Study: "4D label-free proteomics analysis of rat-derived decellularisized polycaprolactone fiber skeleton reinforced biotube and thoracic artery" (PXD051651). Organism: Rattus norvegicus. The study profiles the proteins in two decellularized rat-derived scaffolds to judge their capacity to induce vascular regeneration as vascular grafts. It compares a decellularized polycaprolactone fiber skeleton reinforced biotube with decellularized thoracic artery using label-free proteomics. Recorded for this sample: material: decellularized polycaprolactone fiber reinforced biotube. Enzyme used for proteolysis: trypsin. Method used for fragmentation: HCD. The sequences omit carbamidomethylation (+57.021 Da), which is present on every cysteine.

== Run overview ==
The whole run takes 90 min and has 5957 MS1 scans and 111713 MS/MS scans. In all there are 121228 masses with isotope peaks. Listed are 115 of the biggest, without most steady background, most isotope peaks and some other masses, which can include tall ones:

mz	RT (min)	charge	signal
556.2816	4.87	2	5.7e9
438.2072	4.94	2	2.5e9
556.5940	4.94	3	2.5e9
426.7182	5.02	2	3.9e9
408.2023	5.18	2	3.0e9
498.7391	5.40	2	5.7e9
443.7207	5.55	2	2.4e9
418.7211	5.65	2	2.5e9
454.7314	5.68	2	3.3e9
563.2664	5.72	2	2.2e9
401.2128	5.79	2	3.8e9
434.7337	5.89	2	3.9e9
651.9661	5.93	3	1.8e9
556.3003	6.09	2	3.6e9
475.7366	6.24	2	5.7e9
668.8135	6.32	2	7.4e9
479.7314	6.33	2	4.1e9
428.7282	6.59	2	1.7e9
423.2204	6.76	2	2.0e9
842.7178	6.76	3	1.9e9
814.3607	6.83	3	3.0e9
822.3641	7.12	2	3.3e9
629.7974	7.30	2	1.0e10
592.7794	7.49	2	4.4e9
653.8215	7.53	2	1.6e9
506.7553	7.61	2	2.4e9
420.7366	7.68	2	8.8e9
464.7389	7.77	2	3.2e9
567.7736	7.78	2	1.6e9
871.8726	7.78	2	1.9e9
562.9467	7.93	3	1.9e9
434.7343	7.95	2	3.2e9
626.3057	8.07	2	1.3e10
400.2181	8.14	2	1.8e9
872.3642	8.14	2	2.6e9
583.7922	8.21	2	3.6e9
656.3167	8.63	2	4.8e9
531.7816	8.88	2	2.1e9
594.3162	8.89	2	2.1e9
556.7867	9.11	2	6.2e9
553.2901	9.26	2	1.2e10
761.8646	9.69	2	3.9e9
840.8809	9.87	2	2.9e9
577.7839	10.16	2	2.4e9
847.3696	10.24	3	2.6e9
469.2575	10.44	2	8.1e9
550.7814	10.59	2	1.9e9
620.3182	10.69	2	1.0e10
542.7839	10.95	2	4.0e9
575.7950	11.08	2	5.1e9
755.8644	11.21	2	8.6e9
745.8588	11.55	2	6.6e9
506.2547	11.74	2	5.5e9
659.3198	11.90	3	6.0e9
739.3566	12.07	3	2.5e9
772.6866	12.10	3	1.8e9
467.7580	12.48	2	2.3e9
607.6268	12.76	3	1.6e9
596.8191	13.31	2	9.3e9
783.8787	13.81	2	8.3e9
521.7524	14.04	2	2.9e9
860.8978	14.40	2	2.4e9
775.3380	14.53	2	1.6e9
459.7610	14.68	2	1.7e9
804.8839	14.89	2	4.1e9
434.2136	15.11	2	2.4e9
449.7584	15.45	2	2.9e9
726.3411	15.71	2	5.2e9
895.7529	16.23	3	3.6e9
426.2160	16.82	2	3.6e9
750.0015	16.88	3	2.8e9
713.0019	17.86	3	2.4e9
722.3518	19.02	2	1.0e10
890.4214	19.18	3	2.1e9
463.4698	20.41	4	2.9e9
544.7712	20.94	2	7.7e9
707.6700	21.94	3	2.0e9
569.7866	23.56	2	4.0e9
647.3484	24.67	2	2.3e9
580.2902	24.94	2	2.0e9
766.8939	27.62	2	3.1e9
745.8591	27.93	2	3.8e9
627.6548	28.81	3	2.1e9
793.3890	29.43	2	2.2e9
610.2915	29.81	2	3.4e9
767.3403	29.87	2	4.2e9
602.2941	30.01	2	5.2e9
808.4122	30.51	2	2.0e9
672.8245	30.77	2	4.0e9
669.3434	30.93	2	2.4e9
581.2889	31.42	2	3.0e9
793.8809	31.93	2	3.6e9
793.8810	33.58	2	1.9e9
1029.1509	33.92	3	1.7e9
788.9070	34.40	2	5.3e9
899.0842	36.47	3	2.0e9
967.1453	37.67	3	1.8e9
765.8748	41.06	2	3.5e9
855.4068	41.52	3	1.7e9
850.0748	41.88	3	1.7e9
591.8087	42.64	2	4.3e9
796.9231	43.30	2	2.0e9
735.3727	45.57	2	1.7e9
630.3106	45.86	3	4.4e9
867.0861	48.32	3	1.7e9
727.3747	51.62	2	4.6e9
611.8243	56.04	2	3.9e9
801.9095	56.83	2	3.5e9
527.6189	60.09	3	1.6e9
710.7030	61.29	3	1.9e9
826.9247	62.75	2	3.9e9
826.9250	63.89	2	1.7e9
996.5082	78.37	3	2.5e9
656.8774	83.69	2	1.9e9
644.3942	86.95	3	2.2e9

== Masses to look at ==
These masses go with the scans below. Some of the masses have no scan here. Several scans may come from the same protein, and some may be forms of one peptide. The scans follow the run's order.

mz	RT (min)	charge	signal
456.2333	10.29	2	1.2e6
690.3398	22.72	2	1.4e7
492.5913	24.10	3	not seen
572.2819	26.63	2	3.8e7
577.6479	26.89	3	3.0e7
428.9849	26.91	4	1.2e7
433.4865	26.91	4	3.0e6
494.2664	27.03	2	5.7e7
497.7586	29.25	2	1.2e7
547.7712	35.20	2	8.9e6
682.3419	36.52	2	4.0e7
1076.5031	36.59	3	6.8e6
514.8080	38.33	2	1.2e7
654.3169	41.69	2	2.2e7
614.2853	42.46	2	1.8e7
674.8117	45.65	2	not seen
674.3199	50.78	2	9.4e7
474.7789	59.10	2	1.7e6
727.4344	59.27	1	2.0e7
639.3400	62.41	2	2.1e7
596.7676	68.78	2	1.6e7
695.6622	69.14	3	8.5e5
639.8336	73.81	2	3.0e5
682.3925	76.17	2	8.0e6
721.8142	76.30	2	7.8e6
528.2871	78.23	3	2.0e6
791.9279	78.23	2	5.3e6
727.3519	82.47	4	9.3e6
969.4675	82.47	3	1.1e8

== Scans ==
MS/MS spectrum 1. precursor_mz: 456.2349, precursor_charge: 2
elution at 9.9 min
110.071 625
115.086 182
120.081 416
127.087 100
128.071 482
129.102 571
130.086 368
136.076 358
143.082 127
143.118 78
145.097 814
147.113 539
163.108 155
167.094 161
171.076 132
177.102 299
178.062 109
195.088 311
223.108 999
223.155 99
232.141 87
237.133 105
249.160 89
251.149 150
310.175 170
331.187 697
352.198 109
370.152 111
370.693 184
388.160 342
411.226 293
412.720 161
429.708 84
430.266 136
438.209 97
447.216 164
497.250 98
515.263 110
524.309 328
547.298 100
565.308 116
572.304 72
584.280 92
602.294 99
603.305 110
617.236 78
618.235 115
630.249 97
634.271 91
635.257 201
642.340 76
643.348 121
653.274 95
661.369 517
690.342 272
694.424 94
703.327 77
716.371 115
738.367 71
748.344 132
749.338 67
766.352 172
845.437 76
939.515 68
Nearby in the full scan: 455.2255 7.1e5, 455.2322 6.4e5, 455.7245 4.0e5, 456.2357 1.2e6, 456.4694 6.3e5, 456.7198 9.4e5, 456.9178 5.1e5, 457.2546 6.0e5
Proposed sequence: SYHITYK, 99%
Protein: Collagen type XII alpha 1 chain (Col12a1, A0A0G2KAJ7)
Peak identities: y1 (147.113); y2 (310.175); y3 (411.226); y4 (524.309); y5 (661.369); y5++ (331.187); y6++ (412.720); b3 (388.160); b5 (602.294); y1-H2O (129.102); y1-NH3 (130.086); y5-H2O (643.348); b3-H2O (370.152); b5-H2O (584.280); a2 (223.108); HI-CO internal (223.155); HI internal (251.149); HIT internal (352.198); YHIT internal (515.263); immonium H (110.071); immonium Y (136.076)

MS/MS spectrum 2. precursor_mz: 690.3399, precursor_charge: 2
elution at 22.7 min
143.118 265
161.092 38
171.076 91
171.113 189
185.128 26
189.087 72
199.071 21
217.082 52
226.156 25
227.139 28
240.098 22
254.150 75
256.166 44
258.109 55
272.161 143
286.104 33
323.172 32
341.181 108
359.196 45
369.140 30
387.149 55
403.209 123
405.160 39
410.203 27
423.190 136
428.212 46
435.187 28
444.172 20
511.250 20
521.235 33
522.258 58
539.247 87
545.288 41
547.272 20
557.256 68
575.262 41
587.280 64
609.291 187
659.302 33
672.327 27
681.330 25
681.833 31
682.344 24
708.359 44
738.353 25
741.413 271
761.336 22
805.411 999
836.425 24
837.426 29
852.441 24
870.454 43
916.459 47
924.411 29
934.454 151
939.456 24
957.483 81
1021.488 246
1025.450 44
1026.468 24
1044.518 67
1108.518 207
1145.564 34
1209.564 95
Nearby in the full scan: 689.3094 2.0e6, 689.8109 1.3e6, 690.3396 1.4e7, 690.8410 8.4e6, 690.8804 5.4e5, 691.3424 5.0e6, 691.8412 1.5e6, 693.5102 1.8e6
Proposed sequence: GLTSSEPVSVM[Oxidation]EK, 99%
Protein: Collagen type XII alpha 1 chain (Col12a1, A0A0G2KAJ7)
Peak identities: y3 (423.190); y4 (522.258); y5 (609.291); y6 (708.359); y7 (805.411); y7++ (403.209); y8 (934.454); y9 (1021.488); y9++ (511.250); y10 (1108.518); y11 (1209.564); b2 (171.113); b3 (272.161); b4 (359.196); b6 (575.262); b10 (957.483); y5-CH4SO (545.288); y7-CH4SO (741.413); y8-CH4SO (870.454); y10-CH4SO (1044.518); y11-CH4SO (1145.564); b3-H2O (254.150); b4-H2O (341.181); b5-H2O (428.212); b6-H2O (557.256); a2 (143.118); a6 (547.272); p-H2O++ (681.330); TS-CO internal (161.092); TS-H2O internal (171.076); TS internal (189.087); SE-H2O internal (199.071); SE internal (217.082); TSSE internal (405.160); PVSVM[Oxidation]E internal (659.302); p-H2O++ iso1 (681.833)

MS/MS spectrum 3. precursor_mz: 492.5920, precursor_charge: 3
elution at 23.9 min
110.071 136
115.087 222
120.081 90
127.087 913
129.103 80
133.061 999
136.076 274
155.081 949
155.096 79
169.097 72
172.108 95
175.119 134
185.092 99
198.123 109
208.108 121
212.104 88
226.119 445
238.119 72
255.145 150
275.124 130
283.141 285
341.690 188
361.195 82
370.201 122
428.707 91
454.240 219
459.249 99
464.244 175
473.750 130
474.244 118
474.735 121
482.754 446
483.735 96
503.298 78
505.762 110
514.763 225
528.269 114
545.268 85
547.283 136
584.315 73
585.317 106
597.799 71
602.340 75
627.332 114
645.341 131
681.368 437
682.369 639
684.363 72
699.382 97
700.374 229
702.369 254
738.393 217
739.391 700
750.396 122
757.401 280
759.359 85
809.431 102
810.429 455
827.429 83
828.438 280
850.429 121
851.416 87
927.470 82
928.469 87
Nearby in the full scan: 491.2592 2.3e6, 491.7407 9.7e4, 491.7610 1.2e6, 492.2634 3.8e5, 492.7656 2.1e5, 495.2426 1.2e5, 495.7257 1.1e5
Proposed sequence: HHALSVGPQTTTLN, 99%
Protein: Collagen type XII alpha 1 chain (Col12a1, A0A0G2KAJ7)
Peak identities: y1 (133.061); b2 (275.124); b4 (459.249); b6 (645.341); b7 (702.369); b9 (927.470); b9++ (464.244); b10++ (514.763); b5-H2O (528.269); b6-H2O (627.332); b7-H2O (684.363); b10-H2O++ (505.762); GPQ internal (283.141); immonium H (110.071); b9 iso1 (928.469)

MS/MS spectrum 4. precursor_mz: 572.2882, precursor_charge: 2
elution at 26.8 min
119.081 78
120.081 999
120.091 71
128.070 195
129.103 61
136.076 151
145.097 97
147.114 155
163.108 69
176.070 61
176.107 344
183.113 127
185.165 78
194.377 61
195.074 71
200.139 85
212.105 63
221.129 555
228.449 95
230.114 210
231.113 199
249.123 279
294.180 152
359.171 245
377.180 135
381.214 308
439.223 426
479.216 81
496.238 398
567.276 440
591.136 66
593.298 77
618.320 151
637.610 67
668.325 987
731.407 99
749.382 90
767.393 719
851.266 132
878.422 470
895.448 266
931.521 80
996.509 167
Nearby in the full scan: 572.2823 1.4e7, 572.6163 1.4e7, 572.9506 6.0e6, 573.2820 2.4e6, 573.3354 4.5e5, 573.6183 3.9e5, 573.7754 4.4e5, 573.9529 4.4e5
Proposed sequence: FTQVTAN[Deamidated]SFK, 98%
Protein: Collagen type XII alpha 1 chain (Col12a1, A0A0G2KAJ7)
Peak identities: y1 (147.114); y2 (294.180); y3 (381.214); y4 (496.238); y5 (567.276); y6 (668.325); y7 (767.393); y8 (895.448); y9 (996.509); b2 (249.123); b3 (377.180); y1-H2O (129.103); y4-NH3 (479.216); y7-H2O (749.382); y8-NH3 (878.422); y8-H2O++ (439.223); b2-H2O (231.113); b3-H2O (359.171); a2 (221.129); TQ-H2O internal (212.105); TQ internal (230.114); immonium F (120.081)

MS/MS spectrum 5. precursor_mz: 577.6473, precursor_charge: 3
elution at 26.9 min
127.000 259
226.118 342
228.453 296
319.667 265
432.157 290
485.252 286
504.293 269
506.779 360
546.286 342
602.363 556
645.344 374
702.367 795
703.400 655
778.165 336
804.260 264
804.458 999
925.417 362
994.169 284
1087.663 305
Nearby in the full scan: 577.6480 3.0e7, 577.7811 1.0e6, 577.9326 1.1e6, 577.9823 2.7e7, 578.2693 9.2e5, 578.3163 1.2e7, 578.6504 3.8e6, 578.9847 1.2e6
Proposed sequence: HHALSVGPQTTTLNVR, 90%
Protein: Collagen type XII alpha 1 chain (Col12a1, A0A0G2KAJ7)
Peak identities: y5 (602.363); y6 (703.400); y7 (804.458); b5 (546.286); b6 (645.344); b7 (702.367); y9-NH3++ (506.779); PQ internal (226.118)

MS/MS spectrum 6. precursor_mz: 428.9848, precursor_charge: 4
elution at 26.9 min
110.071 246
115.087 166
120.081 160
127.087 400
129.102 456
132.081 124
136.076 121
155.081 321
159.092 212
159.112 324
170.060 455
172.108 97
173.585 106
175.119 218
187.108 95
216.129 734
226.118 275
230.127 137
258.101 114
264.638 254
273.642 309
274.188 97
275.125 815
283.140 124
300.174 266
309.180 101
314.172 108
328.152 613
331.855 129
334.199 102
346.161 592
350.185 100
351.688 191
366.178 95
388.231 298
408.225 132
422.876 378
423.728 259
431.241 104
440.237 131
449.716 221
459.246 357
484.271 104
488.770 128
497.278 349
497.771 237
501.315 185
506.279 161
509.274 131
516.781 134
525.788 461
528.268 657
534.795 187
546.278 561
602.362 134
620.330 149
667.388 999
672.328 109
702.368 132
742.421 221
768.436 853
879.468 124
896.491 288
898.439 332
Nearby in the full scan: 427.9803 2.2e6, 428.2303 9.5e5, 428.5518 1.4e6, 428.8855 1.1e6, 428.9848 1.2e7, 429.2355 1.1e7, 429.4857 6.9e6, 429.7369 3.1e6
Against scan 5, the neutral mass is about 18.01 Da lighter. The peaks in common include scan 5's b5, b7 and y5.
Proposed sequence: HHALSVGPQTT[Dehydrated]TLNVR, 55% / HHALSVGPQT[Dehydrated]TTLNVR, 35%
Protein: Collagen type XII alpha 1 chain (Col12a1, A0A0G2KAJ7)
Peak identities, taking the likeliest candidate: y1 (175.119); y2 (274.188); y3 (388.231); y4 (501.315); y5 (602.362); y9++ (506.279); y10++ (534.795); b2 (275.125); b3 (346.161); b3++ (173.585); b4 (459.246); b4++ (230.127); b5 (546.278); b5++ (273.642); b7 (702.368); b7++ (351.688); y6-H2O (667.388); y6-H2O++ (334.199); y7-H2O (768.436); y8-H2O (896.491); y9-H2O++ (497.278); y9-NH3++ (497.771); y10-H2O++ (525.788); b3-H2O (328.152); b5-H2O (528.268); b5-H2O++ (264.638); b6-H2O++ (314.172); GP-CO internal (127.087); GP internal (155.081); SV-CO internal (159.112); SV internal (187.108); PQ internal (226.118); GPQ internal (283.140); immonium H (110.071)

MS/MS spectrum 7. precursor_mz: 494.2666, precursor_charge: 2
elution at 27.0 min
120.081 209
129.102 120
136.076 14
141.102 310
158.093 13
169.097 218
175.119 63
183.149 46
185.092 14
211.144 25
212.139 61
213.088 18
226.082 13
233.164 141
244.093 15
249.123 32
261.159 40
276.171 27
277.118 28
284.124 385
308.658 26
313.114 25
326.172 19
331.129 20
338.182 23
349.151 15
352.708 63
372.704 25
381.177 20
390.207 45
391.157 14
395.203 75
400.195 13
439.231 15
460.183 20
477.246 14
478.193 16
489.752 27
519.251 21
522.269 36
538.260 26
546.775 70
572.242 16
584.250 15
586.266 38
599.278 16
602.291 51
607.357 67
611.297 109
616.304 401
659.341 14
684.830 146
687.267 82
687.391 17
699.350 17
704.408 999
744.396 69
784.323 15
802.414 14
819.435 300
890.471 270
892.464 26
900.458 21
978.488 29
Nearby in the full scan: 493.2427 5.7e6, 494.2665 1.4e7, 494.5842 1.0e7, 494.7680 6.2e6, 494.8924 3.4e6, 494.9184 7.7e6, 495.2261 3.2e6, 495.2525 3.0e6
Proposed sequence: PADPIVGYR, 99%
Protein: Collagen type XII alpha 1 chain (Col12a1, A0A0G2KAJ7)
Peak identities: y1 (175.119); y2 (338.182); y3 (395.203); y5 (607.357); y6 (704.408); y6++ (352.708); y7 (819.435); y8 (890.471); b2 (169.097); b3 (284.124); b4 (381.177); y1-NH3 (158.093); y4-NH3 (477.246); y7-NH3 (802.414); a2 (141.102); PI-CO internal (183.149); DP-CO internal (185.092); PI internal (211.144); DP internal (213.088); DPI internal (326.172); immonium Y (136.076)

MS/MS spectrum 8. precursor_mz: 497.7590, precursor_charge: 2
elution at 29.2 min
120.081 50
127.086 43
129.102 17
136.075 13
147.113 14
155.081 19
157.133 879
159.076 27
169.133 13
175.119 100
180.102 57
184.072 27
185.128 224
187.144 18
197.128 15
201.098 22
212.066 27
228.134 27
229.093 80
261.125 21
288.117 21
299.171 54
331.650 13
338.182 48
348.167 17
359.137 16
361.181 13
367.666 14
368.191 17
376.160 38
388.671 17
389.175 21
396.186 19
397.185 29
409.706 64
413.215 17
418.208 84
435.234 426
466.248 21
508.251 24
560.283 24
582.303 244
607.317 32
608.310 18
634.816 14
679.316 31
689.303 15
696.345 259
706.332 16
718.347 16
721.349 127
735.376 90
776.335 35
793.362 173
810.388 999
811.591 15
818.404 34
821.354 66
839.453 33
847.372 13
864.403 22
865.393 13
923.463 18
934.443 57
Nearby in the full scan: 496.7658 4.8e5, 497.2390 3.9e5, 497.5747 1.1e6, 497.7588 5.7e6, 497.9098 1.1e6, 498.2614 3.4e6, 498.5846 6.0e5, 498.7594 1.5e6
Proposed sequence: AINNFPYR, 99%
Protein: Collagen type XII alpha 1 chain (Col12a1, A0A0G2KAJ7)
Peak identities: y1 (175.119); y2 (338.182); y3 (435.234); y4 (582.303); y5 (696.345); y6 (810.388); b2 (185.128); b3 (299.171); b4 (413.215); b5 (560.283); y3-NH3 (418.208); y5-NH3 (679.316); y6-NH3 (793.362); y6-NH3++ (397.185); b4-NH3 (396.186); a2 (157.133); NN-CO internal (201.098); IN internal (228.134); NN internal (229.093); PY internal (261.125); NNF internal (376.160); immonium F (120.081); immonium Y (136.075)

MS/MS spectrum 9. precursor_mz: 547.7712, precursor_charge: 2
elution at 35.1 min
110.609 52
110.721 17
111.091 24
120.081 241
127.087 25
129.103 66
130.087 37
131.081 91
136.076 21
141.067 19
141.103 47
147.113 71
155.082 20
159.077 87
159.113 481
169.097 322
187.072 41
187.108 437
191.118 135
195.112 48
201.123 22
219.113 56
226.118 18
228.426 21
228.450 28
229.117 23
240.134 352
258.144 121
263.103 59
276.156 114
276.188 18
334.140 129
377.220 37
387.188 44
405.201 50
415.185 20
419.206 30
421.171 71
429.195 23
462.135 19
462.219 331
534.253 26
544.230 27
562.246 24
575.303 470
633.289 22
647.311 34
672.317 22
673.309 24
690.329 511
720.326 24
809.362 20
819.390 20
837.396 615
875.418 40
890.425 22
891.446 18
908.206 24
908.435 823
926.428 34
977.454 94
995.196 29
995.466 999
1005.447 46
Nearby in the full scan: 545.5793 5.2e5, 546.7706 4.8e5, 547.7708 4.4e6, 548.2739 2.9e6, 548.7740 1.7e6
Proposed sequence: VSAFDIGEEK, 99%
Protein: Collagen type XII alpha 1 chain (Col12a1, A0A0G2KAJ7)
Peak identities: y1 (147.113); y2 (276.156); y3 (405.201); y4 (462.219); y5 (575.303); y6 (690.329); y7 (837.396); y7++ (419.206); y8 (908.435); y9 (995.466); b2 (187.108); b3 (258.144); b8 (819.390); y1-H2O (129.103); y1-NH3 (130.087); y3-H2O (387.188); y6-H2O (672.317); y6-NH3 (673.309); y8-H2O (890.425); y9-H2O (977.454); b2-H2O (169.097); b3-H2O (240.134); a2 (159.113); SA-CO internal (131.081); SA-H2O internal (141.067); SA internal (159.077); GE internal (187.072); AF-CO internal (191.118); DI-CO internal (201.123); AF internal (219.113); DI internal (229.117); FD internal (263.103); AFD internal (334.140); DIGE internal (415.185); SAFD internal (421.171); IGEE internal (429.195); immonium F (120.081)

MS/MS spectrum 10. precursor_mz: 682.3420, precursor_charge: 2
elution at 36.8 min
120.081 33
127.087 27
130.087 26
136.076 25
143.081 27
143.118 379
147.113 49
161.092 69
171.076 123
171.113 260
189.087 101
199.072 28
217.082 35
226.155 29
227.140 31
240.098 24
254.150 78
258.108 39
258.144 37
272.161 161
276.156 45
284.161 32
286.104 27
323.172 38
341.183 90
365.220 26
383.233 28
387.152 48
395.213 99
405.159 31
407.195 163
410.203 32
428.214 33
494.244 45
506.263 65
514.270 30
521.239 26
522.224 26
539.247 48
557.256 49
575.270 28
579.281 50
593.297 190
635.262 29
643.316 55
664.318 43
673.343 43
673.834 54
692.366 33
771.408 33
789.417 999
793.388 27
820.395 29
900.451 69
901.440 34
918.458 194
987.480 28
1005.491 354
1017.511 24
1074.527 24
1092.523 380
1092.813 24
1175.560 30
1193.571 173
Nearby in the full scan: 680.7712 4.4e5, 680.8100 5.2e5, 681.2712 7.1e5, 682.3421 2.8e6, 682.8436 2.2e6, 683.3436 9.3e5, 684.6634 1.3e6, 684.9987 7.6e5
Relative to scan 2, the neutral mass is about 16.00 Da lighter. Recurring here: that scan's b2, b3 and b6. Shifted by that mass: scan 2's y3 to 407.195, y4 to 506.263, y5 to 593.297, y6 to 692.366, y7 to 789.417.
Proposed sequence: GLTSSEPVSVMEK, 99%
Protein: Collagen type XII alpha 1 chain (Col12a1, A0A0G2KAJ7)
Peak identities: y1 (147.113); y2 (276.156); y3 (407.195); y4 (506.263); y5 (593.297); y6 (692.366); y7 (789.417); y7++ (395.213); y8 (918.458); y9 (1005.491); y10 (1092.523); y11 (1193.571); b2 (171.113); b3 (272.161); b6 (575.270); y1-NH3 (130.087); y2-H2O (258.144); y7-H2O (771.408); y8-H2O (900.451); y8-NH3 (901.440); y9-H2O (987.480); y9-H2O++ (494.244); y11-H2O (1175.560); b3-H2O (254.150); b4-H2O (341.183); b5-H2O (428.214); b6-H2O (557.256); a2 (143.118); p-H2O++ (673.343); p-NH3++ (673.834); TS-CO internal (161.092); TS-H2O internal (171.076); TS internal (189.087); SE-H2O internal (199.072); SE internal (217.082); PVS internal (284.161); TSSE internal (405.159); PVSVM internal (514.270); PVSVME internal (643.316)

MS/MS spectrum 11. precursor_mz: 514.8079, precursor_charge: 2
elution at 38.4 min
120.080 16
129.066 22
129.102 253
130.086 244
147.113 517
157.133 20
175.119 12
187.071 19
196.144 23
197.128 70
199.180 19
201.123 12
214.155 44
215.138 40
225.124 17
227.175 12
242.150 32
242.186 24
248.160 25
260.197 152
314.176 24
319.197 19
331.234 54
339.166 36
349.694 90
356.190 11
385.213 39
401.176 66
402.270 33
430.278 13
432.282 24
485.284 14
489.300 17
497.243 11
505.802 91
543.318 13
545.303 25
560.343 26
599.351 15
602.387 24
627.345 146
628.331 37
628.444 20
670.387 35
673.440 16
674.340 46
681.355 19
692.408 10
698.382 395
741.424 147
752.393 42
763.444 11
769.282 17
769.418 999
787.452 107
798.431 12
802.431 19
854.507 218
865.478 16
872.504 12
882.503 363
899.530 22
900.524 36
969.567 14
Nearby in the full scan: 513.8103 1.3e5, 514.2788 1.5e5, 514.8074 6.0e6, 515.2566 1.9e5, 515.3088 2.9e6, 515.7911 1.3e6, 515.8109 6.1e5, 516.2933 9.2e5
Proposed sequence: REDLLAAIK, 99%
Protein: Collagen type XII alpha 1 chain (Col12a1, A0A0G2KAJ7)
Peak identities: y1 (147.113); y2 (260.197); y3 (331.234); y4 (402.270); y6 (628.444); y8 (872.504); b3 (401.176); b5 (627.345); b5++ (314.176); b6 (698.382); b6++ (349.694); b7 (769.418); b7++ (385.213); b8 (882.503); y1-H2O (129.102); y1-NH3 (130.086); y2-H2O (242.186); b6-NH3 (681.355); b7-NH3 (752.393); b8-NH3 (865.478); a5 (599.351); a6 (670.387); a7 (741.424); a8 (854.507); p-H2O++ (505.802); LL-CO internal (199.180); LL internal (227.175)

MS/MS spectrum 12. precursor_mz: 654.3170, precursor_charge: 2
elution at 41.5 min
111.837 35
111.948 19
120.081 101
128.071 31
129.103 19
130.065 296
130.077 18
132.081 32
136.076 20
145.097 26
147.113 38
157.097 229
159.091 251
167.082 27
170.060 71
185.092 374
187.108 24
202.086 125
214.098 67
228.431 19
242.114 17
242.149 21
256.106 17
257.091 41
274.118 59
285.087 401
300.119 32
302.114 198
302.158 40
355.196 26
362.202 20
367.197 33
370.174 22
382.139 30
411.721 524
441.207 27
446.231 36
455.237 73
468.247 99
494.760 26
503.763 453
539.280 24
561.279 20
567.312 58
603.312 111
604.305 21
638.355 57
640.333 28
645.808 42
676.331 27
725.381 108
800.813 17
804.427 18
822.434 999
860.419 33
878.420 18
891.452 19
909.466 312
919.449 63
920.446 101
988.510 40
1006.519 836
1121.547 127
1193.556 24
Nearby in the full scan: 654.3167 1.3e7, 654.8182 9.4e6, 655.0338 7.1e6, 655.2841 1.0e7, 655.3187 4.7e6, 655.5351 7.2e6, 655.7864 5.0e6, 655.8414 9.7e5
Proposed sequence: WDPSPSAVTGYK, 99%
Protein: Collagen type XII alpha 1 chain (Col12a1, A0A0G2KAJ7)
Peak identities: y1 (147.113); y3 (367.197); y4 (468.247); y5 (567.312); y6 (638.355); y7 (725.381); y8 (822.434); y8++ (411.721); y9 (909.466); y9++ (455.237); y10 (1006.519); y10++ (503.763); y11 (1121.547); y11++ (561.279); b2 (302.114); y1-H2O (129.103); y8-H2O (804.427); y9-H2O (891.452); y9-H2O++ (446.231); y10-H2O (988.510); y10-H2O++ (494.760); a2 (274.118); p-NH3++ (645.808); PS-CO internal (157.097); PS-H2O internal (167.082); PS internal (185.092); DPS internal (300.119); PSAV internal (355.196); PSPSAV internal (539.280); immonium Y (136.076); immonium W (159.091)

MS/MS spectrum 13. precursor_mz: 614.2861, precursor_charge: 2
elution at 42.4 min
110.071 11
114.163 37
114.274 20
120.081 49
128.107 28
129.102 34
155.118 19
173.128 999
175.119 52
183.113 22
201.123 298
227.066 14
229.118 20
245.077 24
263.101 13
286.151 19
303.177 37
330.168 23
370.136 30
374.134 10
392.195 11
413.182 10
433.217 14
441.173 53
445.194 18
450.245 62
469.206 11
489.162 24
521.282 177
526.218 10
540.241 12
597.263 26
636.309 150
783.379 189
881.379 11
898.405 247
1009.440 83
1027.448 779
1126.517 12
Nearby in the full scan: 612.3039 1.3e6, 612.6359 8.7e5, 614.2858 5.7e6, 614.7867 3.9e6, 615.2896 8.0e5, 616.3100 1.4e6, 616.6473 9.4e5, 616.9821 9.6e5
Proposed sequence: TVEDFDAFQR, 99%
Protein: Collagen type XII alpha 1 chain (Col12a1, A0A0G2KAJ7)
Peak identities: y1 (175.119); y2 (303.177); y3 (450.245); y4 (521.282); y5 (636.309); y6 (783.379); y6++ (392.195); y7 (898.405); y8 (1027.448); y9 (1126.517); b2 (201.123); b3 (330.168); b4 (445.194); y2-NH3 (286.151); y3-NH3 (433.217); y7-NH3 (881.379); y8-H2O (1009.440); b2-H2O (183.113); a2 (173.128); ED-H2O internal (227.066); VE internal (229.118); ED internal (245.077); DF internal (263.101); immonium F (120.081)

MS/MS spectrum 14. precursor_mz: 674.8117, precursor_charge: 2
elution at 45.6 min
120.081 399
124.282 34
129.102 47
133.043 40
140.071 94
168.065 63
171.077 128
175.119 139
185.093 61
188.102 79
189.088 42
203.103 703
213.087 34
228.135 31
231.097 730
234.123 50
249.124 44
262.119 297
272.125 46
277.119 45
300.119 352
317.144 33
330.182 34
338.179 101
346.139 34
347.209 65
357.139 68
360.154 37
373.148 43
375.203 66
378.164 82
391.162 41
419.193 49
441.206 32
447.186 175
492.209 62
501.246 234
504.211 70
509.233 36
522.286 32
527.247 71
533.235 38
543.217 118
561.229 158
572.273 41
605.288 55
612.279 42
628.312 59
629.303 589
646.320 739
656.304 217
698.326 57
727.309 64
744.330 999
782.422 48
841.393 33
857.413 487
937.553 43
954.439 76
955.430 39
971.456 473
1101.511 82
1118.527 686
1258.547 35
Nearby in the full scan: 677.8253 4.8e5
Proposed sequence: TEFNLN[Deamidated]QYYR, 99%
Protein: Collagen type XII alpha 1 chain (Col12a1, A0A0G2KAJ7)
Peak identities: y1 (175.119); y2 (338.179); y3 (501.246); y4 (629.303); y5 (744.330); y6 (857.413); y7 (971.456); y8 (1118.527); b2 (231.097); b3 (378.164); b4 (492.209); b5 (605.288); y4-NH3 (612.279); y5-NH3 (727.309); b2-H2O (213.087); b3-H2O (360.154); a2 (203.103); NL internal (228.135); FN-CO internal (234.123); EF-CO internal (249.124); FN internal (262.119); EF internal (277.119); EFN-H2O internal (373.148); FNL internal (375.203); EFN internal (391.162); immonium F (120.081)

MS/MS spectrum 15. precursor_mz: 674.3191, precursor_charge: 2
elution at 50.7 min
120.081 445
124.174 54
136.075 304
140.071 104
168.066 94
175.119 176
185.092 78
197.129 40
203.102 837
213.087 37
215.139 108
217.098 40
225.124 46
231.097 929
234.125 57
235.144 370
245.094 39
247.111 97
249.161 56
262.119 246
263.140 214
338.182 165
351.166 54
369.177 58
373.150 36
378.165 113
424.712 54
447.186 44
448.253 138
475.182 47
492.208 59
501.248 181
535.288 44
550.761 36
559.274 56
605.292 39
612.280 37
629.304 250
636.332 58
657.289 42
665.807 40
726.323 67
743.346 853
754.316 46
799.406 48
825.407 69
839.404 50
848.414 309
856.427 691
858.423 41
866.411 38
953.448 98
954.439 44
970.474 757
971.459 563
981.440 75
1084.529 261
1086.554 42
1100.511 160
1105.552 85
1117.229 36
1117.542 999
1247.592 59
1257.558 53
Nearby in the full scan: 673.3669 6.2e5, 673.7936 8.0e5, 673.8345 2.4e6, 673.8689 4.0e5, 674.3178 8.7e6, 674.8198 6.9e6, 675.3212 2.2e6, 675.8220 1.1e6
Relative to scan 14, the neutral mass is about 0.99 Da lighter. The peaks in common include scan 14's b2, b3, b4, b5, y1, y2, y3 and y4. Shifted by that mass: scan 14's y5 to 743.346, y6 to 856.427, y7 to 970.474, y8 to 1117.542.
Proposed sequence: TEFNLNQYYR, 99%
Protein: Collagen type XII alpha 1 chain (Col12a1, A0A0G2KAJ7)
Peak identities: y1 (175.119); y2 (338.182); y3 (501.248); y4 (629.304); y5 (743.346); y6 (856.427); y7 (970.474); y8 (1117.542); y8++ (559.274); b2 (231.097); b3 (378.165); b4 (492.208); b5 (605.292); y4-NH3 (612.280); y5-NH3 (726.323); y6-NH3 (839.404); y7-NH3 (953.448); y8-NH3 (1100.511); y8-NH3++ (550.761); b2-H2O (213.087); b4-NH3 (475.182); a2 (203.102); p-NH3++ (665.807); FN-CO internal (234.125); FN internal (262.119); immonium F (120.081); immonium Y (136.075)

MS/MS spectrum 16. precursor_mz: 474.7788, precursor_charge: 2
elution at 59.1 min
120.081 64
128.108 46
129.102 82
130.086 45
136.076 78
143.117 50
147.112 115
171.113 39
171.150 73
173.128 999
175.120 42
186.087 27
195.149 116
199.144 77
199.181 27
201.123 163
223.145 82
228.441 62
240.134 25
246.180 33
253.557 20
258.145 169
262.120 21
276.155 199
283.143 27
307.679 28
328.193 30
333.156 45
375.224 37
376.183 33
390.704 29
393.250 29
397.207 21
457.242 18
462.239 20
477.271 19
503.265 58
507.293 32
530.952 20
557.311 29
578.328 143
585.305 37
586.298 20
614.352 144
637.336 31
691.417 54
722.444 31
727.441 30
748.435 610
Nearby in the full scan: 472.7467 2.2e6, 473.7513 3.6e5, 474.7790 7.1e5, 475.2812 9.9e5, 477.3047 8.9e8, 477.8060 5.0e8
Proposed sequence: SIGIANFVK, 99%
Protein: Collagen type XII alpha 1 chain (Col12a1, A0A0G2KAJ7)
Peak identities: y1 (147.112); y2 (246.180); y3 (393.250); y4 (507.293); y5 (578.328); y6 (691.417); y7 (748.435); b2 (201.123); b3 (258.145); y1-H2O (129.102); y1-NH3 (130.086); b3-H2O (240.134); a2 (173.128); IG-CO internal (143.117); IG internal (171.113); AN internal (186.087); NF internal (262.120); ANF internal (333.156); immonium F (120.081)

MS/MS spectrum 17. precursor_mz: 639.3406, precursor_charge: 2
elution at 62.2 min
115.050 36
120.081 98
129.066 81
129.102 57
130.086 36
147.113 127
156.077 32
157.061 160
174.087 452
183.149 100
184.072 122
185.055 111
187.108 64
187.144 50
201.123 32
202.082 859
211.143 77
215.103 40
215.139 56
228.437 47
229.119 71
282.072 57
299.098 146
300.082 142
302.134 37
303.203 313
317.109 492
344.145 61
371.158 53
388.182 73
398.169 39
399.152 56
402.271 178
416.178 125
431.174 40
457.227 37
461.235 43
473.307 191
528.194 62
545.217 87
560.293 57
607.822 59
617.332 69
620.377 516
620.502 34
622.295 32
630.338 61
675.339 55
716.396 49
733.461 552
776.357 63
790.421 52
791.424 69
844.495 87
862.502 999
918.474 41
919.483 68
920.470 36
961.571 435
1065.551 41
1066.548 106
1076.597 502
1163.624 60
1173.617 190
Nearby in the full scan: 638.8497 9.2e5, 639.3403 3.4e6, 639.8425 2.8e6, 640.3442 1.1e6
Proposed sequence: NSDVEIFAVGVK, 99%
Protein: Collagen type XII alpha 1 chain (Col12a1, A0A0G2KAJ7)
Peak identities: y1 (147.113); y3 (303.203); y4 (402.271); y5 (473.307); y6 (620.377); y7 (733.461); y8 (862.502); y9 (961.571); y10 (1076.597); y11 (1163.624); b2 (202.082); b3 (317.109); b4 (416.178); b5 (545.217); y1-H2O (129.102); y1-NH3 (130.086); y8-H2O (844.495); b2-H2O (184.072); b2-NH3 (185.055); b3-H2O (299.098); b3-NH3 (300.082); b4-H2O (398.169); b4-NH3 (399.152); b5-NH3 (528.194); a2 (174.087); a4 (388.182); p-H2O++ (630.338); DV-CO internal (187.108); VE-CO internal (201.123); DV internal (215.103); VE internal (229.119); SDV internal (302.134); DVE internal (344.145); SDVE internal (431.174); DVEI internal (457.227); immonium F (120.081)

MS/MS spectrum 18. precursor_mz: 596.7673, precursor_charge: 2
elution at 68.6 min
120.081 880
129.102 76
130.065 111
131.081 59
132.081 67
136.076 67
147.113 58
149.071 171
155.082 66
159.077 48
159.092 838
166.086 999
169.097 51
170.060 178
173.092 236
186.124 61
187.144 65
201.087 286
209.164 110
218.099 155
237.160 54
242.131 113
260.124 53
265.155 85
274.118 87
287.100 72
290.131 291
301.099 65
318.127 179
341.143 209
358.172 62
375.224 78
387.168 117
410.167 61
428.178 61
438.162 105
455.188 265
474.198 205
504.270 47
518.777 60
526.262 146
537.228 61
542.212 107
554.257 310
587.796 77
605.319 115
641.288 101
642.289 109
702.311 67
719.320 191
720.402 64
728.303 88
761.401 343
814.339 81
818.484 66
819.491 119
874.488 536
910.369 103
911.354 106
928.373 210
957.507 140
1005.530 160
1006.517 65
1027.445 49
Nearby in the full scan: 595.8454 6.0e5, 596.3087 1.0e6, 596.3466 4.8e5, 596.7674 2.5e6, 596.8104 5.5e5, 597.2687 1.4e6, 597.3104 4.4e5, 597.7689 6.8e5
Proposed sequence: AEWSPAGDNVF, 99%
Protein: Collagen type XII alpha 1 chain (Col12a1, A0A0G2KAJ7)
Peak identities: y1 (166.086); y2 (265.155); b2 (201.087); b3 (387.168); b4 (474.198); b6 (642.289); b8 (814.339); b9 (928.373); b10 (1027.445); y7-NH3 (702.311); b9-H2O (910.369); b9-NH3 (911.354); a2 (173.092); PA internal (169.097); WS internal (274.118); GDN internal (287.100); PAGD internal (341.143); PAGDN internal (455.188); PAGDNV internal (554.257); immonium F (120.081); immonium W (159.092)

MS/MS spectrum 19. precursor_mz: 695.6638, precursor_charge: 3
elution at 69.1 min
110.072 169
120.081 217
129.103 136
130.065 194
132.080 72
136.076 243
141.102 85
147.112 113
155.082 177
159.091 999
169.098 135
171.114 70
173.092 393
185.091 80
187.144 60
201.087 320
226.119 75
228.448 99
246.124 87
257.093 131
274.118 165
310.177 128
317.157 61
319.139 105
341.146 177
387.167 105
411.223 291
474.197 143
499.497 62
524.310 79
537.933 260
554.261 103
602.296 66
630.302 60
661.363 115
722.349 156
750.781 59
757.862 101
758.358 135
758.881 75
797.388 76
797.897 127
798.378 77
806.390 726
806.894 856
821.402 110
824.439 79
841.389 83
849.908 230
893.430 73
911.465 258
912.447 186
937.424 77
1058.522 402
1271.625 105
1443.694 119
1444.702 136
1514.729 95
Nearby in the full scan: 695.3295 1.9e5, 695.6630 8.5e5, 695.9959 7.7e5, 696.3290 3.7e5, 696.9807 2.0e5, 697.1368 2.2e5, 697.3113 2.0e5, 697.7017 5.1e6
Relative to scan 18, the neutral mass is about 892.45 Da heavier. Recurring here: that scan's b2, b3 and b4. Shifted by that mass: that scan's y1 to 1058.522 (y8 here).
Proposed sequence: AEWSPAGDNVFSYHITYK, 99%
Protein: Collagen type XII alpha 1 chain (Col12a1, A0A0G2KAJ7)
Peak identities: y1 (147.112); y2 (310.177); y3 (411.223); y4 (524.310); y5 (661.363); y6 (824.439); y7 (911.465); y8 (1058.522); y10 (1271.625); y12 (1443.694); y12++ (722.349); y13 (1514.729); y13++ (757.862); y14++ (806.390); y15++ (849.908); b2 (201.087); b3 (387.167); b4 (474.197); y1-H2O (129.103); y14-H2O++ (797.388); y15-NH3++ (841.389); a2 (173.092); PA-CO internal (141.102); PA internal (169.098); SP internal (185.091); PAG internal (226.119); WS-CO internal (246.124); WS internal (274.118); PAGD internal (341.146); immonium H (110.072); immonium F (120.081); immonium Y (136.076); immonium W (159.091); y13++ iso1 (758.358); y14-H2O++ iso1 (797.897); y14++ iso1 (806.894); y12 iso1 (1444.702)

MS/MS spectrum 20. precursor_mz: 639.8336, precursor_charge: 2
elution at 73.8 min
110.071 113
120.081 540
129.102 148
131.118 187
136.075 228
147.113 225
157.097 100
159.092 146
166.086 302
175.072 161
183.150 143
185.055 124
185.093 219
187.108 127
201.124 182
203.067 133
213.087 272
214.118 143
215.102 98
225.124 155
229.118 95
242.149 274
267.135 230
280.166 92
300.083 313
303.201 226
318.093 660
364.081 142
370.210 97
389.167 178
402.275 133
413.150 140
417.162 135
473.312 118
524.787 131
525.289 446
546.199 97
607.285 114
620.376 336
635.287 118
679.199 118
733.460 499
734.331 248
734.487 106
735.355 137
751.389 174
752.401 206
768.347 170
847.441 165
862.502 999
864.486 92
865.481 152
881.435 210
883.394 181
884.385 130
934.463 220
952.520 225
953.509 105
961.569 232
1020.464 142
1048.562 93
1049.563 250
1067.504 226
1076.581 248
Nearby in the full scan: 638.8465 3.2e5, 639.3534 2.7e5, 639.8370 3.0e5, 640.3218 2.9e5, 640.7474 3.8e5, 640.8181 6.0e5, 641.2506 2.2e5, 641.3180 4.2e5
Compared with scan 17, this peptide measures about 0.99 Da heavier. The peaks in common include that scan's y3, y4, y5, y6, y7, y8, y9 and y10. Moved by the same mass: that scan's b2 to 203.067, b3 to 318.093, b4 to 417.162, b5 to 546.199.
Proposed sequence: N[Deamidated]SDVEIFAVGVK, 98%
Protein: Collagen type XII alpha 1 chain (Col12a1, A0A0G2KAJ7)
Peak identities: y1 (147.113); y3 (303.201); y4 (402.275); y5 (473.312); y6 (620.376); y7 (733.460); y8 (862.502); y9 (961.569); y10 (1076.581); b2 (203.067); b3 (318.093); b4 (417.162); b5 (546.199); y1-H2O (129.102); b2-H2O (185.055); b3-H2O (300.083); a2 (175.072); a4 (389.167); immonium F (120.081)

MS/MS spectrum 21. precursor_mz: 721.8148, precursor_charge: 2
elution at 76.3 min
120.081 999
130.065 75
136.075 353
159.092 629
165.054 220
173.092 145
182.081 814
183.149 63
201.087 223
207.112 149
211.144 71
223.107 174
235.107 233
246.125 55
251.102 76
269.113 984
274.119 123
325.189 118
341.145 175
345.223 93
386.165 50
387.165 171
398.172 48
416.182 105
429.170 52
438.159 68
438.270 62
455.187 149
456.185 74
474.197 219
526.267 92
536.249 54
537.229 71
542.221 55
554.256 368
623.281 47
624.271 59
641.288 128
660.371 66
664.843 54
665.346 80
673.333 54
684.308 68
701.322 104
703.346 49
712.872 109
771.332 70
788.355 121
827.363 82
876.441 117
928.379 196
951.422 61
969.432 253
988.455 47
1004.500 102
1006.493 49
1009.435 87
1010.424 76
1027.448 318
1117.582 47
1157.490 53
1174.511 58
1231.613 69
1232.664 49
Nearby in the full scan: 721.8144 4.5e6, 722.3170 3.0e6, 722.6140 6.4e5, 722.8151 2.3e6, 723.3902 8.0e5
Relative to scan 18, the neutral mass is about 250.10 Da heavier. Shared peaks include that scan's b2, b3, b4, b9 and b10. Moved by the same mass: scan 18's y1 to 416.182 (y3 here).
Proposed sequence: AEWSPAGDNVFSY, 99%
Protein: Collagen type XII alpha 1 chain (Col12a1, A0A0G2KAJ7)
Peak identities: y1 (182.081); y2 (269.113); y3 (416.182); y9 (969.432); b2 (201.087); b3 (387.165); b4 (474.197); b9 (928.379); b10 (1027.448); b11 (1174.511); y2-H2O (251.102); y3-H2O (398.172); y9-H2O (951.422); b4-H2O (456.185); b10-H2O (1009.435); b10-NH3 (1010.424); b11-NH3 (1157.490); a2 (173.092); FS-CO internal (207.112); FS internal (235.107); WS-CO internal (246.125); WS internal (274.119); PAGD internal (341.145); GDNV internal (386.165); PAGDN internal (455.187); PAGDNV internal (554.256); immonium F (120.081); immonium Y (136.075); immonium W (159.092)

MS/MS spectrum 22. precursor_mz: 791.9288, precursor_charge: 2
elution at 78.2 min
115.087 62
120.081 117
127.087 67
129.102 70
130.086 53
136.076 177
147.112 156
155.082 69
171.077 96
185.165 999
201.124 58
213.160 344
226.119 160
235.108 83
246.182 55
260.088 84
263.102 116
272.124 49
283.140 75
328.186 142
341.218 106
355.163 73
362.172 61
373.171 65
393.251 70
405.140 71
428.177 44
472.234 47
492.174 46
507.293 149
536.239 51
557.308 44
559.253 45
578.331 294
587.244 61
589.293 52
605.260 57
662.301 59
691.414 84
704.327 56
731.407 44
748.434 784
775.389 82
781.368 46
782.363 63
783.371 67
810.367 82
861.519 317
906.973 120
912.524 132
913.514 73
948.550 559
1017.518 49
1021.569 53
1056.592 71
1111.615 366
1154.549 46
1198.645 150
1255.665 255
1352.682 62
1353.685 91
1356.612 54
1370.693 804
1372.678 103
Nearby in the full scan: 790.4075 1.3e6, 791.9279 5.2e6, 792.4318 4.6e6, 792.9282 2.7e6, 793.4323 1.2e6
Against scan 16, the neutral mass is about 634.30 Da heavier. The peaks in common include scan 16's y1, y2, y3, y4, y5, y6 and y7.
Proposed sequence: LVDGSYSIGIANFVK, 99%
Protein: Collagen type XII alpha 1 chain (Col12a1, A0A0G2KAJ7)
Peak identities: y1 (147.112); y2 (246.182); y3 (393.251); y4 (507.293); y5 (578.331); y6 (691.414); y7 (748.434); y8 (861.519); y9 (948.550); y10 (1111.615); y11 (1198.645); y12 (1255.665); y13 (1370.693); b2 (213.160); b3 (328.186); y1-H2O (129.102); y1-NH3 (130.086); y7-NH3 (731.407); y13-H2O (1352.682); b7-H2O (704.327); a2 (185.165); SI internal (201.124); DGS internal (260.088); VDG internal (272.124); immonium F (120.081); immonium Y (136.076); y13-H2O iso1 (1353.685)

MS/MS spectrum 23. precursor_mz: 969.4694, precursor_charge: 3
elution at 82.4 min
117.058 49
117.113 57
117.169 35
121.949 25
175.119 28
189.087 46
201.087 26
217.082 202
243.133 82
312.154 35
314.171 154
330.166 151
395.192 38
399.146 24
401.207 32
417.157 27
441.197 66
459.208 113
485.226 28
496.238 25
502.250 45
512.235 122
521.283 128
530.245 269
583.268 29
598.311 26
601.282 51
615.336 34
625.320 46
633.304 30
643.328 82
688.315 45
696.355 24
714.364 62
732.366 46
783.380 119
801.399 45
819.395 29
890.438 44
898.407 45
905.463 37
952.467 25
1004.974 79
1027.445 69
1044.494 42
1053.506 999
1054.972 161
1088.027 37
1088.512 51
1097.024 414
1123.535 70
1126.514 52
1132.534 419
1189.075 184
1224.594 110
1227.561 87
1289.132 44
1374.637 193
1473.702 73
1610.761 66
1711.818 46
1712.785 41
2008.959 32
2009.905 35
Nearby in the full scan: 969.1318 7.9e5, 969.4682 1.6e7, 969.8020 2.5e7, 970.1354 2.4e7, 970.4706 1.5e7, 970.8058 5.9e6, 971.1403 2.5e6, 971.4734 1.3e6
Relative to scan 13, the neutral mass is about 1678.83 Da heavier. The peaks in common include scan 13's y1, y4, y6, y7, y8 and y9. Shifted by that mass: that scan's b3 to 2008.959 (b19 here).
Proposed sequence: SELEAIASPPAETHVFTVEDFDAFQR, 99%
Protein: Collagen type XII alpha 1 chain (Col12a1, A0A0G2KAJ7)
Peak identities: y1 (175.119); y4 (521.283); y6 (783.380); y7 (898.407); y8 (1027.445); y9 (1126.514); y10 (1227.561); y11 (1374.637); y12 (1473.702); y13 (1610.761); y14 (1711.818); y17++ (1004.974); y18++ (1053.506); y19++ (1097.024); y20++ (1132.534); y21++ (1189.075); y22++ (1224.594); y23++ (1289.132); b2 (217.082); b3 (330.166); b4 (459.208); b5 (530.245); b6 (643.328); b7 (714.364); b8 (801.399); b19 (2008.959); y18-H2O++ (1044.494); y19-NH3++ (1088.512); y20-H2O++ (1123.535); b3-H2O (312.154); b4-H2O (441.197); b5-H2O (512.235); b6-H2O (625.320); b7-H2O (696.355); a2 (189.087); a5 (502.250); a6 (615.336); EA internal (201.087); EL internal (243.133); LEA internal (314.171); PPAE internal (395.192); PPAET internal (496.238)

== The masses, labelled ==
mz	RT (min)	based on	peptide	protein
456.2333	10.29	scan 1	SYHITYK	Col12a1
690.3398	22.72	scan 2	GLTSSEPVSVM[Oxidation]EK	Col12a1
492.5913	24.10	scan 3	HHALSVGPQTTTLN	Col12a1
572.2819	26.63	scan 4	FTQVTAN[Deamidated]SFK	Col12a1
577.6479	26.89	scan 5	HHALSVGPQTTTLNVR	Col12a1
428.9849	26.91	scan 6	HHALSVGPQTT[Dehydrated]TLNVR (site uncertain)	Col12a1
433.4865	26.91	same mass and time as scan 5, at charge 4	HHALSVGPQTTTLNVR	Col12a1
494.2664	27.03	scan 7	PADPIVGYR	Col12a1
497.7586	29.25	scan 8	AINNFPYR	Col12a1
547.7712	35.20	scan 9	VSAFDIGEEK	Col12a1
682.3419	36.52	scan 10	GLTSSEPVSVMEK	Col12a1
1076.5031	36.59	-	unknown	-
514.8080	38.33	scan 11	REDLLAAIK	Col12a1
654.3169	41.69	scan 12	WDPSPSAVTGYK	Col12a1
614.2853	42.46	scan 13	TVEDFDAFQR	Col12a1
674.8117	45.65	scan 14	TEFNLN[Deamidated]QYYR	Col12a1
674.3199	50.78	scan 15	TEFNLNQYYR	Col12a1
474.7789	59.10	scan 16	SIGIANFVK	Col12a1
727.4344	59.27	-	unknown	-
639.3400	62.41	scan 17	NSDVEIFAVGVK	Col12a1
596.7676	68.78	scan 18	AEWSPAGDNVF	Col12a1
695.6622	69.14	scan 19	AEWSPAGDNVFSYHITYK	Col12a1
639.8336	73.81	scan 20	N[Deamidated]SDVEIFAVGVK	Col12a1
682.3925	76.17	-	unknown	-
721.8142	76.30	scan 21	AEWSPAGDNVFSY	Col12a1
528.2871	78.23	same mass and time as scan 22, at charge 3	LVDGSYSIGIANFVK	Col12a1
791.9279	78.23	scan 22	LVDGSYSIGIANFVK	Col12a1
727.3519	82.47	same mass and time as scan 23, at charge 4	SELEAIASPPAETHVFTVEDFDAFQR	Col12a1
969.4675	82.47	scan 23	SELEAIASPPAETHVFTVEDFDAFQR	Col12a1

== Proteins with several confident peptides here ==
- Scans 1, 2, 3, 4, 5, 6, 7, 8, 9, 10, 11, 12, 13, 14, 15, 16, 17, 18, 19, 20, 21, 22 and 23: 19 peptides of Collagen type XII alpha 1 chain (Col12a1, A0A0G2KAJ7). These scans cover residues 48-56, 167-176, 190-208, 354-365, 377-392, 409-421, 444-458, 506-513, 566-577, 582-607 and 640-667 of its 3064 residues.